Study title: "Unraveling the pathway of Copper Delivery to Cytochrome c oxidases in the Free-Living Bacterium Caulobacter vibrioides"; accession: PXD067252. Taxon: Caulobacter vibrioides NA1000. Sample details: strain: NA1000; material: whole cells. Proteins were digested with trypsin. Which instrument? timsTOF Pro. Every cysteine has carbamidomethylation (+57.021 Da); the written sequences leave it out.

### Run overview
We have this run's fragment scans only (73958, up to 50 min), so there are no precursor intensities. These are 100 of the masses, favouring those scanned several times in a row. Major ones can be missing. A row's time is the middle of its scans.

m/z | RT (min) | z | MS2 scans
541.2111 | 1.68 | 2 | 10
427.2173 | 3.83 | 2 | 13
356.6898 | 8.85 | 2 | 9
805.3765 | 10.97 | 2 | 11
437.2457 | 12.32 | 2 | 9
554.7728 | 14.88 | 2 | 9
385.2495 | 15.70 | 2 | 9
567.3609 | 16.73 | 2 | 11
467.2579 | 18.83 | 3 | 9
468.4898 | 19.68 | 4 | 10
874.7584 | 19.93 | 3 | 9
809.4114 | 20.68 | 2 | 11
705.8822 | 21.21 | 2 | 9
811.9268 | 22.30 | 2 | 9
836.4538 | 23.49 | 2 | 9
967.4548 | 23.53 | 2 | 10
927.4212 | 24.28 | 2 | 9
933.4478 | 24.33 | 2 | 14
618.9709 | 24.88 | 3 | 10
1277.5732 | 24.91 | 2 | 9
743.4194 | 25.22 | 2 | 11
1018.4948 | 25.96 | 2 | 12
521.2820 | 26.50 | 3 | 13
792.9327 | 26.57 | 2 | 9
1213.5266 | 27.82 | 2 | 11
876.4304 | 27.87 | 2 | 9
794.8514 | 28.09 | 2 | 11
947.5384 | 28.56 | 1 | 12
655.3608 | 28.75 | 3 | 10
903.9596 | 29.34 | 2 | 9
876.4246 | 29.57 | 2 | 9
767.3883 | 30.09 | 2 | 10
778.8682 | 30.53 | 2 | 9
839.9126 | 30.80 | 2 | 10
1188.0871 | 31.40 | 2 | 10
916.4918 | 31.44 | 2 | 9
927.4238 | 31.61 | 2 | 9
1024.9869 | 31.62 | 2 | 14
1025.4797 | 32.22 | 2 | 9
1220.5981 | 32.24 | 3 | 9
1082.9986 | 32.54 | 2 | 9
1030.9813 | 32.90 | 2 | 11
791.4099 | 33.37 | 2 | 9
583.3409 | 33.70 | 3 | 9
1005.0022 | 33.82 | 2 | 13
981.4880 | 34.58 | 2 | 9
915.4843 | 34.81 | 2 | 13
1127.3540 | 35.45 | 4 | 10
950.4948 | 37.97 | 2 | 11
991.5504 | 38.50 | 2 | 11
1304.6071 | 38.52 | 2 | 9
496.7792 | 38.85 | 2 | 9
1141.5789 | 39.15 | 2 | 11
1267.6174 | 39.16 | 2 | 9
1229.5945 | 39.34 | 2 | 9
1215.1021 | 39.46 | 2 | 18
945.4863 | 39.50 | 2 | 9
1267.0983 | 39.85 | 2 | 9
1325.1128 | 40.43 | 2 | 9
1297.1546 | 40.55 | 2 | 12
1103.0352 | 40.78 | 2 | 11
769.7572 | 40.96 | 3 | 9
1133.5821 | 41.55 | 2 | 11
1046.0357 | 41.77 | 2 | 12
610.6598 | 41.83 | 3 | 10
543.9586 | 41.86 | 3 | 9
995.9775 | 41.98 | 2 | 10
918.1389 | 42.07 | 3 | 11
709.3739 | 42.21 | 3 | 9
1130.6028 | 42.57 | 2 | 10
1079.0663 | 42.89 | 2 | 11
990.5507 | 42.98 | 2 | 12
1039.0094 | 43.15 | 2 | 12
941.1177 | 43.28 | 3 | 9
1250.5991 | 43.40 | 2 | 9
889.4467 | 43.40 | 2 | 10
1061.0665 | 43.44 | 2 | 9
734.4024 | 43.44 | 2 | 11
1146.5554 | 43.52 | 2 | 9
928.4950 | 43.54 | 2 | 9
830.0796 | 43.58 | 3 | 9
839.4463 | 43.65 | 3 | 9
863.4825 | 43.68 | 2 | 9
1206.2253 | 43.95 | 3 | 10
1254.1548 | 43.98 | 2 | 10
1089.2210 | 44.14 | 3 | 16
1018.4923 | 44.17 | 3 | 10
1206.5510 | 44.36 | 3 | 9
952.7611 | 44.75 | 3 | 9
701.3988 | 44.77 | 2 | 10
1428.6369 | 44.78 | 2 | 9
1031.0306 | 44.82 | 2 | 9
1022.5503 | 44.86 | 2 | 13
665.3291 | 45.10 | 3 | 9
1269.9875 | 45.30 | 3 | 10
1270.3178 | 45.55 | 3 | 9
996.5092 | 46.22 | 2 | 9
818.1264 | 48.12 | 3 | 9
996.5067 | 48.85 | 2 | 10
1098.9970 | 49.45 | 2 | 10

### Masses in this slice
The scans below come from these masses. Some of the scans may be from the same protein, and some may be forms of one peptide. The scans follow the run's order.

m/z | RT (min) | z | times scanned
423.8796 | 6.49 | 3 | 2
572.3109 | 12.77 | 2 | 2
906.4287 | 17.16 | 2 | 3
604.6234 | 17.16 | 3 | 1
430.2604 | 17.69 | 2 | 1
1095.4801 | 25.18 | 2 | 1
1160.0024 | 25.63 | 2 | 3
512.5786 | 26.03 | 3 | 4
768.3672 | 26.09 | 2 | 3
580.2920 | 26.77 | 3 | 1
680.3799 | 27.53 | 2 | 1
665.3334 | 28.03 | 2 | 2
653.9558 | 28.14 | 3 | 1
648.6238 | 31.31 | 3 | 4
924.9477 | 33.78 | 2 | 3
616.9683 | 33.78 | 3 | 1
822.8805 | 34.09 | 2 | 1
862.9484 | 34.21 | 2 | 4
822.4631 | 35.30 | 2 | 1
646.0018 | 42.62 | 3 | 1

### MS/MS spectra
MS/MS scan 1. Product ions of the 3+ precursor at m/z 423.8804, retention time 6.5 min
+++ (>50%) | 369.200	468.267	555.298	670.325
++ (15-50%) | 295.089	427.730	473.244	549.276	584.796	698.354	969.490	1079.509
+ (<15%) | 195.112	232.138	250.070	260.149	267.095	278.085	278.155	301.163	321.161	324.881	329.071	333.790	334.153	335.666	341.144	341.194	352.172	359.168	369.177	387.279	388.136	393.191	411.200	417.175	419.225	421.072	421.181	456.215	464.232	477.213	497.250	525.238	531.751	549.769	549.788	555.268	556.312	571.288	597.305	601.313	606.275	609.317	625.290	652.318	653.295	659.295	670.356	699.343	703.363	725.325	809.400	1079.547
Fragment assignments: 359.168 (y3-NH3), 419.225 (y7-NH3^2), 427.730 (y7^2), 456.215 (y4-NH3), 473.244 (y4), 497.250 (QDRP internal), 549.276 (y9^2), 584.796 (y10^2), 601.313 (y5), 652.318 (b6-NH3), 698.354 (y6), 969.490 (y8), 1079.547 (y9-H2O)
Peptide call: TAQDRPQPSNR (99%)
Protein: Phospholipid-lipopolysaccharide ABC transporter (CCNA_00307, A0A0H3C504)

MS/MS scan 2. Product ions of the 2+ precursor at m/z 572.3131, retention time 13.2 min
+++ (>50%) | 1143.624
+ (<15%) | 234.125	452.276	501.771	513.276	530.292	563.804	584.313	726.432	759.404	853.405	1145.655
Fragment assignments: 513.276 (b4), 563.804 (precursor-NH3^2), 584.313 (b5), 759.404 (y7), 1143.624 (precursor)
Peptide call: VREQALGSQR (90%)
Protein: histidine kinase (kdpD, A0A0H3C8H5)

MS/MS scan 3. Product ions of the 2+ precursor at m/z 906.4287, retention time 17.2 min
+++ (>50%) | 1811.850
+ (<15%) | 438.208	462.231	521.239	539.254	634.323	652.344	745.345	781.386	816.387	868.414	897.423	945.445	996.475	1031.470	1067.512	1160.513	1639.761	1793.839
Fragment assignments: 438.208 (b4), 462.231 (y4), 521.239 (b5-H2O), 539.254 (b5), 634.323 (b6-H2O), 652.344 (b6), 745.345 (y7), 781.386 (b7), 816.387 (y8), 868.414 (b8), 897.423 (precursor-H2O^2), 996.475 (b9), 1031.470 (y10), 1067.512 (b10), 1160.513 (y11), 1639.761 (y15), 1811.850 (precursor)
Peptide call: TAHQTIESQAPADTADR (99%)
Protein: Acetolactate synthase (CCNA_02185, A0A0H3CA17)

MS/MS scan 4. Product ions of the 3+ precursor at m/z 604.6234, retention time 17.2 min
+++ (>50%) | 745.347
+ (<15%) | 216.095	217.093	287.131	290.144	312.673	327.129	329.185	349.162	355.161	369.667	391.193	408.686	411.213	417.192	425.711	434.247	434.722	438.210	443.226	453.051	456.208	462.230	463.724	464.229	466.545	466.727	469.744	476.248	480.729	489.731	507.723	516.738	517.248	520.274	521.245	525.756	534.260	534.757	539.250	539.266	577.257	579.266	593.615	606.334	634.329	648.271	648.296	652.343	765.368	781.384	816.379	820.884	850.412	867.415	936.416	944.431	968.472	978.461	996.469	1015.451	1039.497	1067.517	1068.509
Same neutral mass as scan 3, at another charge and at about the same time. Shared peaks include scan 3's b5, b6, b7, b9, b10, y4, y7 and y8.
Fragment assignments: 216.095 (SQ internal), 290.144 (y2), 355.161 (APAD internal), 391.193 (b7^2), 425.711 (b8-H2O^2), 438.210 (b4), 456.208 (PADTA internal), 462.230 (y4), 463.724 (y9-H2O^2), 489.731 (b9-H2O^2), 507.723 (y10-NH3^2), 521.245 (b5-H2O), 525.756 (b10-NH3^2), 534.260 (b10^2), 534.757 (b10^2 13C), 539.250 (b5), 577.257 (y5), 634.329 (b6-H2O), 648.296 (y6), 652.343 (b6), 745.347 (y7), 781.384 (b7), 816.379 (y8), 850.412 (b8-H2O), 944.431 (y9), 978.461 (b9-H2O), 996.469 (b9), 1067.517 (b10)
Peptide call: TAHQTIESQAPADTADR (99%)
Protein: Acetolactate synthase (CCNA_02185, A0A0H3CA17)

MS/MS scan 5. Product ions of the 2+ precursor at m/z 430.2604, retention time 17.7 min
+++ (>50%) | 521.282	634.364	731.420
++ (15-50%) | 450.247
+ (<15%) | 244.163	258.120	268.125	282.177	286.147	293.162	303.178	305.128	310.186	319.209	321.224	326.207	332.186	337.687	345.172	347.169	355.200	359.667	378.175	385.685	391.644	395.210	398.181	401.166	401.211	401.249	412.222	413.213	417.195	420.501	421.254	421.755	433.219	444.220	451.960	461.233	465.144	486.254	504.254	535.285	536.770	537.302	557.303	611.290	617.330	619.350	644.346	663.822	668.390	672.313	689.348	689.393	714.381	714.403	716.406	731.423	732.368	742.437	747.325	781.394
Fragment assignments: 286.147 (y2-NH3), 303.178 (y2), 321.224 (b3-H2O), 347.169 (AFQ internal), 421.254 (precursor-H2O^2), 421.755 (precursor-H2O^2 13C), 433.219 (y3-NH3), 450.247 (y3), 504.254 (y4-NH3), 521.282 (y4), 634.364 (y5), 731.420 (y6)
Peptide call: KPIAFQR (99%)
Protein: Multicopper oxidase PcoA (CCNA_01015, A0A0H3C598)

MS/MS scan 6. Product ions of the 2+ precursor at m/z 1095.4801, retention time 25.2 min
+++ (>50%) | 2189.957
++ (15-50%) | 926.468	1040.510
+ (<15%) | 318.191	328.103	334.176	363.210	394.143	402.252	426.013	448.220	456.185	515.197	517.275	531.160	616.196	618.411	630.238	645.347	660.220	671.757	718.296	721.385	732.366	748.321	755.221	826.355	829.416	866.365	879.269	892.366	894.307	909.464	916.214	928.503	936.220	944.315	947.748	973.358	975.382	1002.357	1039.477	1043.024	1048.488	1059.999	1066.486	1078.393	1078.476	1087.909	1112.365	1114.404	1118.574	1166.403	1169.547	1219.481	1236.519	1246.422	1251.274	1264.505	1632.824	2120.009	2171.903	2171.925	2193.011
Fragment assignments: 402.252 (y3), 517.275 (y4), 732.366 (y6), 829.416 (y7), 892.366 (b9), 926.468 (y8), 1040.510 (y9), 1169.547 (y10), 1264.505 (b12), 2189.957 (precursor)
Peptide call: YVVAGGDDDEENPPSQDINR (90%)
Protein: DNA gyrase inhibitor YacG (yacG, B8GYW7)

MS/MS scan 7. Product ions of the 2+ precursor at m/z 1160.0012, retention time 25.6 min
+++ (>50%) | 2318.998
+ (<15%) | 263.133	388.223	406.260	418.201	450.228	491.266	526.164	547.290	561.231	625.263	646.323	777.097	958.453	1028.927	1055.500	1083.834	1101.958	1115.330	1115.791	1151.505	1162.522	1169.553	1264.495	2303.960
Relative to scan 6, this peptide measures about 129.04 Da heavier. Recurring here: scan 6's b12. Shifted by that mass: scan 6's y4 to 646.323 (y5 here), y7 to 958.453 (y8 here), y8 to 1055.500 (y9 here), y9 to 1169.553 (y10 here).
Fragment assignments: 418.201 (y3), 547.290 (b6), 646.323 (y5), 958.453 (y8), 1028.927 (y19^2), 1055.500 (y9), 1151.505 (precursor-NH3^2), 1169.553 (y10), 1264.495 (b12), 2318.998 (precursor)
Peptide call: YVVAGGDDDEENPPSQDINRE (90%)
Protein: DNA gyrase inhibitor YacG (yacG, B8GYW7)

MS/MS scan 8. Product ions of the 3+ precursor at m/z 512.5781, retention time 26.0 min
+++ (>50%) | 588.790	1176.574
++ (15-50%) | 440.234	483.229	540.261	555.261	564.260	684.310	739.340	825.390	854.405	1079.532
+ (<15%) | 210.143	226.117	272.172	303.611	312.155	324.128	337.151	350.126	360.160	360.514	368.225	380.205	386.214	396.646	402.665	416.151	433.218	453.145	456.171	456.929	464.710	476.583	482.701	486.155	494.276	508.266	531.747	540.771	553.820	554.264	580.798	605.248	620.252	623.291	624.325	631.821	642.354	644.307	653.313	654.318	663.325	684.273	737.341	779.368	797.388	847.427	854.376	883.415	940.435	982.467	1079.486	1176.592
Fragment assignments: 226.117 (PQ internal), 360.160 (b3), 440.234 (y4), 483.229 (y9-NH3^2), 531.747 (y10-NH3^2), 540.261 (y10^2), 554.264 (b5), 555.261 (y5), 588.790 (y11^2), 644.307 (y12-H2O^2), 653.313 (y12^2), 684.310 (y6), 739.340 (b7), 779.368 (y7-H2O), 797.388 (y7), 854.405 (y8), 982.467 (y9), 1079.486 (b10-NH3), 1079.532 (y10), 1176.574 (y11)
Peptide call: MVEPPQGLEDAGHR (99%)
Protein: Multicopper oxidase PcoA (CCNA_01015, A0A0H3C598)

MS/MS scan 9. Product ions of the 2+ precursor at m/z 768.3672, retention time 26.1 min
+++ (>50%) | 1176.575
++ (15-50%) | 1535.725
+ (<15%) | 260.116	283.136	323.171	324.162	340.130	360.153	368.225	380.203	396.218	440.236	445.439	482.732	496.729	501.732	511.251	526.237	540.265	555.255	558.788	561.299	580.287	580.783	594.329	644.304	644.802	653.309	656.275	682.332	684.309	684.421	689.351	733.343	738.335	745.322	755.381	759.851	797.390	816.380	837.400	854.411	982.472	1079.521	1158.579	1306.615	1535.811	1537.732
Same neutral mass as scan 8, at another charge and at about the same time. Shared peaks include that scan's y6, y7, y8, y9, y10, y10^2, y11 and y12^2.
Fragment assignments: 323.171 (PPQ internal), 360.153 (b3), 440.236 (y4), 482.732 (y9-H2O^2), 540.265 (y10^2), 644.304 (y12-H2O^2), 644.802 (y12-NH3^2), 653.309 (y12^2), 682.332 (b6), 684.309 (y6), 759.851 (precursor-NH3^2), 797.390 (y7), 854.411 (y8), 982.472 (y9), 1079.521 (y10), 1158.579 (y11-H2O), 1176.575 (y11), 1535.725 (precursor)
Peptide call: MVEPPQGLEDAGHR (99%)
Protein: Multicopper oxidase PcoA (CCNA_01015, A0A0H3C598)

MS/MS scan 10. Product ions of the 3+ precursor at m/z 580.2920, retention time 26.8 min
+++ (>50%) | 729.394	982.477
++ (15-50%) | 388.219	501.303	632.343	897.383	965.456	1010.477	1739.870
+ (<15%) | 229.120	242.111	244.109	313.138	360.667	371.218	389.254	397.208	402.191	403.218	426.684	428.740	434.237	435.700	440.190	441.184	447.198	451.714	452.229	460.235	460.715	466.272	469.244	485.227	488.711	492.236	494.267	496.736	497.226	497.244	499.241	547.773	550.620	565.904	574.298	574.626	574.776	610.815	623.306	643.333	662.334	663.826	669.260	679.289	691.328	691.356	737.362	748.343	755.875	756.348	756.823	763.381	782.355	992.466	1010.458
Fragment assignments: 229.120 (b2), 242.111 (PSG internal), 360.667 (b6-NH3^2), 388.219 (y4), 440.190 (b7-H2O^2), 494.267 (b4), 496.736 (b8-H2O^2), 497.226 (b8-NH3^2), 501.303 (y5), 574.298 (precursor-H2O^3), 574.626 (precursor-NH3^3), 623.306 (b5), 632.343 (y6), 729.394 (y7), 737.362 (b6), 755.875 (y13^2), 897.383 (b7), 982.477 (a8), 992.466 (b8-H2O), 1010.477 (b8)
Peptide call: VEKHENCLPMIPSGK (99%)
Protein: Acetolactate synthase (CCNA_02185, A0A0H3CA17)

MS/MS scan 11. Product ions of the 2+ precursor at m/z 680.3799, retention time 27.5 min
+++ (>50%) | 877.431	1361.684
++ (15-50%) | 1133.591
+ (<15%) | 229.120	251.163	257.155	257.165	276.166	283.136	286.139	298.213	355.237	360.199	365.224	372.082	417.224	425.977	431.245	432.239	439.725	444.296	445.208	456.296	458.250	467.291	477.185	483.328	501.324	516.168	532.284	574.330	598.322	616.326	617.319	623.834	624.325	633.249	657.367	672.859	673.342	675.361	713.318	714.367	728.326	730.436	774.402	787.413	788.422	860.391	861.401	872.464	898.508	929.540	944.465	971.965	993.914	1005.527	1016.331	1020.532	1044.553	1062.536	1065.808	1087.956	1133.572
Fragment assignments: 298.213 (b3), 355.237 (b4), 360.199 (y3), 483.328 (b5), 617.319 (y5), 623.834 (y11^2), 860.391 (y7-NH3), 877.431 (y7), 929.540 (b8), 1005.527 (y8), 1062.536 (y9), 1133.591 (y10)
Peptide call: LIAGKPYWAANR (99%)
Protein: Pyocin large subunit family protein (CCNA_03826, A0A0H3CE66)

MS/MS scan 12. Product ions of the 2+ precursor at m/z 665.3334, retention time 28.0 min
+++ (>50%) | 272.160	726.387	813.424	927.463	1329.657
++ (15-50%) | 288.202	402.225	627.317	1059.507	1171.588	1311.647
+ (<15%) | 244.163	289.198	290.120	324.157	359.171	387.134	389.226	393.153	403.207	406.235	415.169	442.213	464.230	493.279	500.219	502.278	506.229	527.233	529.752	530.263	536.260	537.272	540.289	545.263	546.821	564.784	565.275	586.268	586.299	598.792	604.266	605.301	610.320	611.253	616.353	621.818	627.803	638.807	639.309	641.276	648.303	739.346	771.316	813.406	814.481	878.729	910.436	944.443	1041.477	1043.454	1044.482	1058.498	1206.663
Fragment assignments: 244.163 (a3), 272.160 (b3), 288.202 (y2), 403.207 (b4), 464.230 (b9^2), 500.219 (b5-NH3), 529.752 (y9^2), 540.289 (y4), 586.268 (b6-H2O), 586.299 (y10^2), 604.266 (b6), 621.818 (y11^2), 627.317 (y5), 726.387 (y6), 813.424 (y7), 910.436 (y8-NH3), 927.463 (y8), 1041.477 (y9-NH3), 1058.498 (y9), 1171.588 (y10), 1329.657 (precursor)
Peptide call: SALMNSVSHDLR (99%)
Protein: histidine kinase (kdpD, A0A0H3C8H5)

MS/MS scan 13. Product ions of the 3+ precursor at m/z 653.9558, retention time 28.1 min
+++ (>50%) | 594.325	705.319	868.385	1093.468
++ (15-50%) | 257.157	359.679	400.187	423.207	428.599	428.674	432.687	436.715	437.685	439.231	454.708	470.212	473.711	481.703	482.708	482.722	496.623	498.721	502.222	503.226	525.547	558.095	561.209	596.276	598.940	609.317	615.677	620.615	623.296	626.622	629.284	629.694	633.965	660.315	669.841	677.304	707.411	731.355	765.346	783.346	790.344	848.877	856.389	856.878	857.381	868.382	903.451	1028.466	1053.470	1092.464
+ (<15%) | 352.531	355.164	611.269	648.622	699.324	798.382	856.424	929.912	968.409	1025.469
Fragment assignments: 470.212 (y7^2), 473.711 (b8-H2O^2), 482.708 (b8^2), 498.721 (y8^2), 502.222 (y4-NH3), 705.319 (y5), 856.389 (y14^2), 868.385 (y6), 929.912 (y15^2), 1053.470 (y9), 1092.464 (b10)
Peptide call: TM[Oxidation]FRPEEGGAYWDEQK (90%)
Protein: Pyocin large subunit family protein (CCNA_03826, A0A0H3CE66)

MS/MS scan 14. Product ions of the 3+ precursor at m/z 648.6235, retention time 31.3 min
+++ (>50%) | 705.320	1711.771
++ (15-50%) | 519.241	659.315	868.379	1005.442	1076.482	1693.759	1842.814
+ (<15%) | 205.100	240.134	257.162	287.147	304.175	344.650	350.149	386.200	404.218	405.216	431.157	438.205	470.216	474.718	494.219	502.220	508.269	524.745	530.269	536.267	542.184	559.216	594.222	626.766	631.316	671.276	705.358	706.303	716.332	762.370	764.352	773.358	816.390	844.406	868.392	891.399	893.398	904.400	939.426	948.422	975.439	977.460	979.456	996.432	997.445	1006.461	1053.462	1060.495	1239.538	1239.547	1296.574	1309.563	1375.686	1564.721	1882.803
Against scan 13, the neutral mass is about 16.00 Da lighter. Shared peaks include that scan's y5, y6, y7^2 and y9. Moved by the same mass, divided by the ion's charge: that scan's b8^2 to 474.718, b10 to 1076.482.
Fragment assignments: 205.100 (a2), 257.162 (y2-H2O), 304.175 (FR internal), 344.650 (y5-NH3^2), 350.149 (YW internal), 386.200 (y3-H2O), 404.218 (y3), 431.157 (WDE internal), 470.216 (y7^2), 474.718 (b8^2), 494.219 (b9-H2O^2), 502.220 (y4-NH3), 508.269 (a4), 519.241 (y4), 530.269 (FRPE internal), 536.267 (b4), 559.216 (WDEQ internal), 594.222 (YWDE internal), 705.320 (y5), 762.370 (b6), 868.379 (y6), 891.399 (b7), 939.426 (y7), 948.422 (b8), 996.432 (y8), 1005.442 (b9), 1053.462 (y9), 1076.482 (b10), 1239.547 (b11), 1564.721 (y13), 1693.759 (y14-H2O), 1711.771 (y14), 1842.814 (y15)
Peptide call: TMFRPEEGGAYWDEQK (99%)
Protein: Pyocin large subunit family protein (CCNA_03826, A0A0H3CE66)

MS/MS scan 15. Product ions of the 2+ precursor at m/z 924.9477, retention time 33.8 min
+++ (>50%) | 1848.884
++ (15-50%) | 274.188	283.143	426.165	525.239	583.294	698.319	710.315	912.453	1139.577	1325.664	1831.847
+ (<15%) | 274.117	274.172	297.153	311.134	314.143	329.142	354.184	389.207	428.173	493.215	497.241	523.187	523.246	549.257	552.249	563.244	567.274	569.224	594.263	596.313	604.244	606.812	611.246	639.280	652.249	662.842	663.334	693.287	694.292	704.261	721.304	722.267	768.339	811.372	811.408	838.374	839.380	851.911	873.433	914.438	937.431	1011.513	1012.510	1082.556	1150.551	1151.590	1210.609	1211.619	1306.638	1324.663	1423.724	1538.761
Fragment assignments: 274.188 (y2), 283.143 (a2), 311.134 (b2), 314.143 (NAGA internal), 389.207 (y3), 426.165 (b3), 497.241 (a4), 525.239 (b4), 583.294 (y5), 639.280 (b5), 662.842 (y13^2), 693.287 (b6-NH3), 698.319 (y6), 710.315 (b6), 811.408 (y7), 838.374 (b8), 839.380 (b8 13C), 912.453 (y8), 937.431 (b9), 1011.513 (y9), 1082.556 (y10), 1139.577 (y11), 1151.590 (b11), 1210.609 (y12), 1211.619 (y12 13C), 1306.638 (y13-H2O), 1324.663 (y13), 1423.724 (y14), 1538.761 (y15), 1848.884 (precursor)
Peptide call: FYDVNAGAVTIDGHDVR (99%)
Protein: Phospholipid-lipopolysaccharide ABC transporter (CCNA_00307, A0A0H3C504)

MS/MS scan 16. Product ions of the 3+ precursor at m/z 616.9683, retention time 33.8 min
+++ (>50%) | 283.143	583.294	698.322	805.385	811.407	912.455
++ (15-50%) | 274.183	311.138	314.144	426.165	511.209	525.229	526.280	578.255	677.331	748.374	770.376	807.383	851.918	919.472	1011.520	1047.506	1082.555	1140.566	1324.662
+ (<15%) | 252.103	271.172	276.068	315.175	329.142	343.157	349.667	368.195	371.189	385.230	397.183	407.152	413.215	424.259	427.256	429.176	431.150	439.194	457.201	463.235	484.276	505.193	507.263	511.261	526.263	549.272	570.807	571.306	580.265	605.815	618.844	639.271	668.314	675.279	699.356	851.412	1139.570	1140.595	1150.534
Same neutral mass as scan 15, at another charge and at about the same time. The peaks in common include that scan's y5, y6, y7, y8, y9, y10, y11 and y13.
Fragment assignments: 274.183 (y2), 283.143 (a2), 311.138 (b2), 314.144 (NAGA internal), 329.142 (DVN internal), 349.667 (y6^2), 426.165 (b3), 525.229 (b4), 526.280 (y4), 583.294 (y5), 605.815 (y12^2), 639.271 (b5), 698.322 (y6), 811.407 (y7), 851.412 (y16^2), 851.918 (y16^2 13C), 912.455 (y8), 1011.520 (y9), 1082.555 (y10), 1139.570 (y11), 1140.566 (y11 13C), 1324.662 (y13)
Peptide call: FYDVNAGAVTIDGHDVR (99%)
Protein: Phospholipid-lipopolysaccharide ABC transporter (CCNA_00307, A0A0H3C504)

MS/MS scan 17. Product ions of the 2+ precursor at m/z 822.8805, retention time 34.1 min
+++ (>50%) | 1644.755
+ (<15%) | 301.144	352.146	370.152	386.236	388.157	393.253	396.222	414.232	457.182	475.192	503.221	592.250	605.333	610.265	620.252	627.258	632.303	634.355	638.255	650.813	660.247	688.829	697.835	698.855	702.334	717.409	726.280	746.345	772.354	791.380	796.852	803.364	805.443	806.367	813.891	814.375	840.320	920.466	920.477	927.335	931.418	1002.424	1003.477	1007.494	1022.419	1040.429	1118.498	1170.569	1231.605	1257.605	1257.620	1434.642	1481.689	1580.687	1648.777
Fragment assignments: 370.152 (b3-H2O), 388.157 (b3), 393.253 (y3), 457.182 (b4-H2O), 475.192 (b4), 605.333 (y5), 610.265 (a5), 620.252 (b5-H2O), 638.255 (b5), 688.829 (y12-H2O^2), 697.835 (y12^2), 805.443 (y7), 813.891 (precursor-H2O^2), 814.375 (precursor-NH3^2), 840.320 (b7), 920.477 (y8), 927.335 (b8), 1007.494 (y9), 1022.419 (b9-H2O), 1040.429 (b9), 1170.569 (y10), 1257.605 (y11), 1481.689 (y13), 1644.755 (precursor)
Peptide call: YSHSYSDSLPDFVK (99%)
Protein: Acetolactate synthase (CCNA_02185, A0A0H3CA17)
Looks chimeric with: LSAAALDSIGNEAEQR (2+), giving 414.232 (b5), 632.303 (y5), 746.345 (y6), 803.364 (y7), 1003.477 (y9)

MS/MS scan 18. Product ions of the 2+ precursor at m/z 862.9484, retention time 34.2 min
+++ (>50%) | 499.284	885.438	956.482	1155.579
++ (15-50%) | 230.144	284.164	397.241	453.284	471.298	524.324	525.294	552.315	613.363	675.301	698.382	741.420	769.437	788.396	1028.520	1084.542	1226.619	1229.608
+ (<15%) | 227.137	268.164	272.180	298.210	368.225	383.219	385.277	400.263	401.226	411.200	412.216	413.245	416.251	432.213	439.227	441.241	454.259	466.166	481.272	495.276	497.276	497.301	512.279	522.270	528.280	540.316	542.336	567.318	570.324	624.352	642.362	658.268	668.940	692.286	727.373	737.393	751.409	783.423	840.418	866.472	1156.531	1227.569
Fragment assignments: 268.164 (PLG internal), 432.213 (y3), 481.272 (b6-H2O), 499.284 (b6), 552.315 (b7-H2O), 570.324 (b7), 658.268 (y6-NH3), 675.301 (y6), 698.382 (b9), 751.409 (b10-H2O), 788.396 (y7), 885.438 (y8), 956.482 (y9), 1084.542 (y11), 1155.579 (y12), 1226.619 (y13)
Peptide call: TGVAGLAAGAAPLGADQER (99%)
Protein: histidine kinase (kdpD, A0A0H3C8H5)

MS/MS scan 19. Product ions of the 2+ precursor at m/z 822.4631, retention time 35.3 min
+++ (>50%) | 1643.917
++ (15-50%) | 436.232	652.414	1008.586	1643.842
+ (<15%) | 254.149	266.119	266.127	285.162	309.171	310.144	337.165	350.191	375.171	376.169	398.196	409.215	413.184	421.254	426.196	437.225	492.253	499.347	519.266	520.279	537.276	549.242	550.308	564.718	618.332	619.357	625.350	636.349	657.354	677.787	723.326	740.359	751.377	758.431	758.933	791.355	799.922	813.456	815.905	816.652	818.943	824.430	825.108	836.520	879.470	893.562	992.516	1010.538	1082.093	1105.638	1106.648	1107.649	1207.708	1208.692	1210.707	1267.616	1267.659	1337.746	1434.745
Fragment assignments: 266.127 (b3), 337.165 (b4), 436.232 (b5), 519.266 (b6-H2O), 537.276 (b6), 618.332 (b7-H2O), 636.349 (b7), 652.414 (y6), 751.377 (b8), 758.431 (y15^2), 758.933 (y15^2 13C), 791.355 (b9-NH3), 813.456 (precursor-H2O^2), 836.520 (y8), 893.562 (y9), 992.516 (b11), 1008.586 (y10), 1107.649 (y11), 1208.692 (y12), 1643.917 (precursor)
Peptide call: AGHAVTVN[Deamidated]GAIPGPLIR (99%)
Protein: Multicopper oxidase PcoA (CCNA_01015, A0A0H3C598)

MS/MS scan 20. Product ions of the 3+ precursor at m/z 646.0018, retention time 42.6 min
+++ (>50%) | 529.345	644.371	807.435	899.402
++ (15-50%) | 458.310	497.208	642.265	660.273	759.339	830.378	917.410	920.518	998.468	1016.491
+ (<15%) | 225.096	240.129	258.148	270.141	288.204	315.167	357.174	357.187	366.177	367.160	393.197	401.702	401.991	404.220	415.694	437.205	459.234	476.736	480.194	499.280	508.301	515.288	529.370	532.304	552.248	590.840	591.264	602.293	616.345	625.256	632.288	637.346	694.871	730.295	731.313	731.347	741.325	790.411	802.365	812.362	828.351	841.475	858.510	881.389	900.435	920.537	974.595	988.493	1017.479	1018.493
Fragment assignments: 225.096 (HS internal), 288.204 (y2), 357.174 (DAGL internal), 404.220 (y7^2), 415.694 (b9^2), 458.310 (y4), 497.208 (b6), 529.345 (y5), 642.265 (b7-H2O), 644.371 (y6), 660.273 (b7), 731.347 (a8), 741.325 (b8-H2O), 759.339 (b8), 790.411 (y7-NH3), 807.435 (y7), 812.362 (b9-H2O), 830.378 (b9), 899.402 (b10-H2O), 917.410 (b10), 920.518 (y8), 998.468 (b11-H2O)
Peptide call: GAHSGSYVASVLYDAGLIR (99%)
Protein: Phospholipid-lipopolysaccharide ABC transporter (CCNA_00307, A0A0H3C504)

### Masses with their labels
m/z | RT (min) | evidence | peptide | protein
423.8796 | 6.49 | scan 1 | TAQDRPQPSNR | Phospholipid-lipopolysaccharide ABC transporter (A0A0H3C504)
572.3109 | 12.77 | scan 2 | VREQALGSQR | kdpD
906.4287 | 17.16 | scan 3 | TAHQTIESQAPADTADR | Acetolactate synthase (A0A0H3CA17)
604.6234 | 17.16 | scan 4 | TAHQTIESQAPADTADR | Acetolactate synthase (A0A0H3CA17)
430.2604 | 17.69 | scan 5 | KPIAFQR | Multicopper oxidase PcoA (A0A0H3C598)
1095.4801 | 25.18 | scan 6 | YVVAGGDDDEENPPSQDINR | yacG
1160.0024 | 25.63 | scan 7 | YVVAGGDDDEENPPSQDINRE | yacG
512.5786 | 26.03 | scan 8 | MVEPPQGLEDAGHR | Multicopper oxidase PcoA (A0A0H3C598)
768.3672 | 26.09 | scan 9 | MVEPPQGLEDAGHR | Multicopper oxidase PcoA (A0A0H3C598)
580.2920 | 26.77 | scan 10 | VEKHENCLPMIPSGK | Acetolactate synthase (A0A0H3CA17)
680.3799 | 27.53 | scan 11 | LIAGKPYWAANR | Pyocin large subunit family protein (A0A0H3CE66)
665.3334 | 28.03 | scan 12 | SALMNSVSHDLR | kdpD
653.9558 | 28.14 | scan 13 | TM[Oxidation]FRPEEGGAYWDEQK | Pyocin large subunit family protein (A0A0H3CE66)
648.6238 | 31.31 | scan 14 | TMFRPEEGGAYWDEQK | Pyocin large subunit family protein (A0A0H3CE66)
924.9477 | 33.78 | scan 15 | FYDVNAGAVTIDGHDVR | Phospholipid-lipopolysaccharide ABC transporter (A0A0H3C504)
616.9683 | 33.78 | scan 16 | FYDVNAGAVTIDGHDVR | Phospholipid-lipopolysaccharide ABC transporter (A0A0H3C504)
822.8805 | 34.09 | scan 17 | YSHSYSDSLPDFVK | Acetolactate synthase (A0A0H3CA17)
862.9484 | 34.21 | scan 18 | TGVAGLAAGAAPLGADQER | kdpD
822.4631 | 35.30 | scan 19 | AGHAVTVN[Deamidated]GAIPGPLIR | Multicopper oxidase PcoA (A0A0H3C598)
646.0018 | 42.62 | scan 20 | GAHSGSYVASVLYDAGLIR | Phospholipid-lipopolysaccharide ABC transporter (A0A0H3C504)

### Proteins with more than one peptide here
- Scans 1, 15, 16 and 20: 3 peptides of Phospholipid-lipopolysaccharide ABC transporter (CCNA_00307, A0A0H3C504). These scans cover residues 2-12, 121-139 and 406-422 of its 607 residues.
- Scans 2, 12 and 18: 3 peptides of histidine kinase (kdpD, A0A0H3C8H5). These scans cover residues 495-504, 608-626 and 662-673 of its 892 residues.
- Scans 3, 4, 10 and 17: 3 peptides of Acetolactate synthase (CCNA_02185, A0A0H3CA17). These scans cover residues 2-18, 511-524 and 562-576 of its 601 residues.
- Scans 5, 8, 9 and 19: 3 peptides of Multicopper oxidase PcoA (CCNA_01015, A0A0H3C598). These scans cover residues 59-75, 406-419 and 467-473 of its 561 residues.
- Scans 6 and 7: 2 peptides of DNA gyrase inhibitor YacG (yacG, B8GYW7). These scans cover residues 37-57 of its 57 residues.
- Scans 11, 13 and 14: 2 peptides of Pyocin large subunit family protein (CCNA_03826, A0A0H3CE66). These scans cover residues 65-76 and 149-164 of its 184 residues.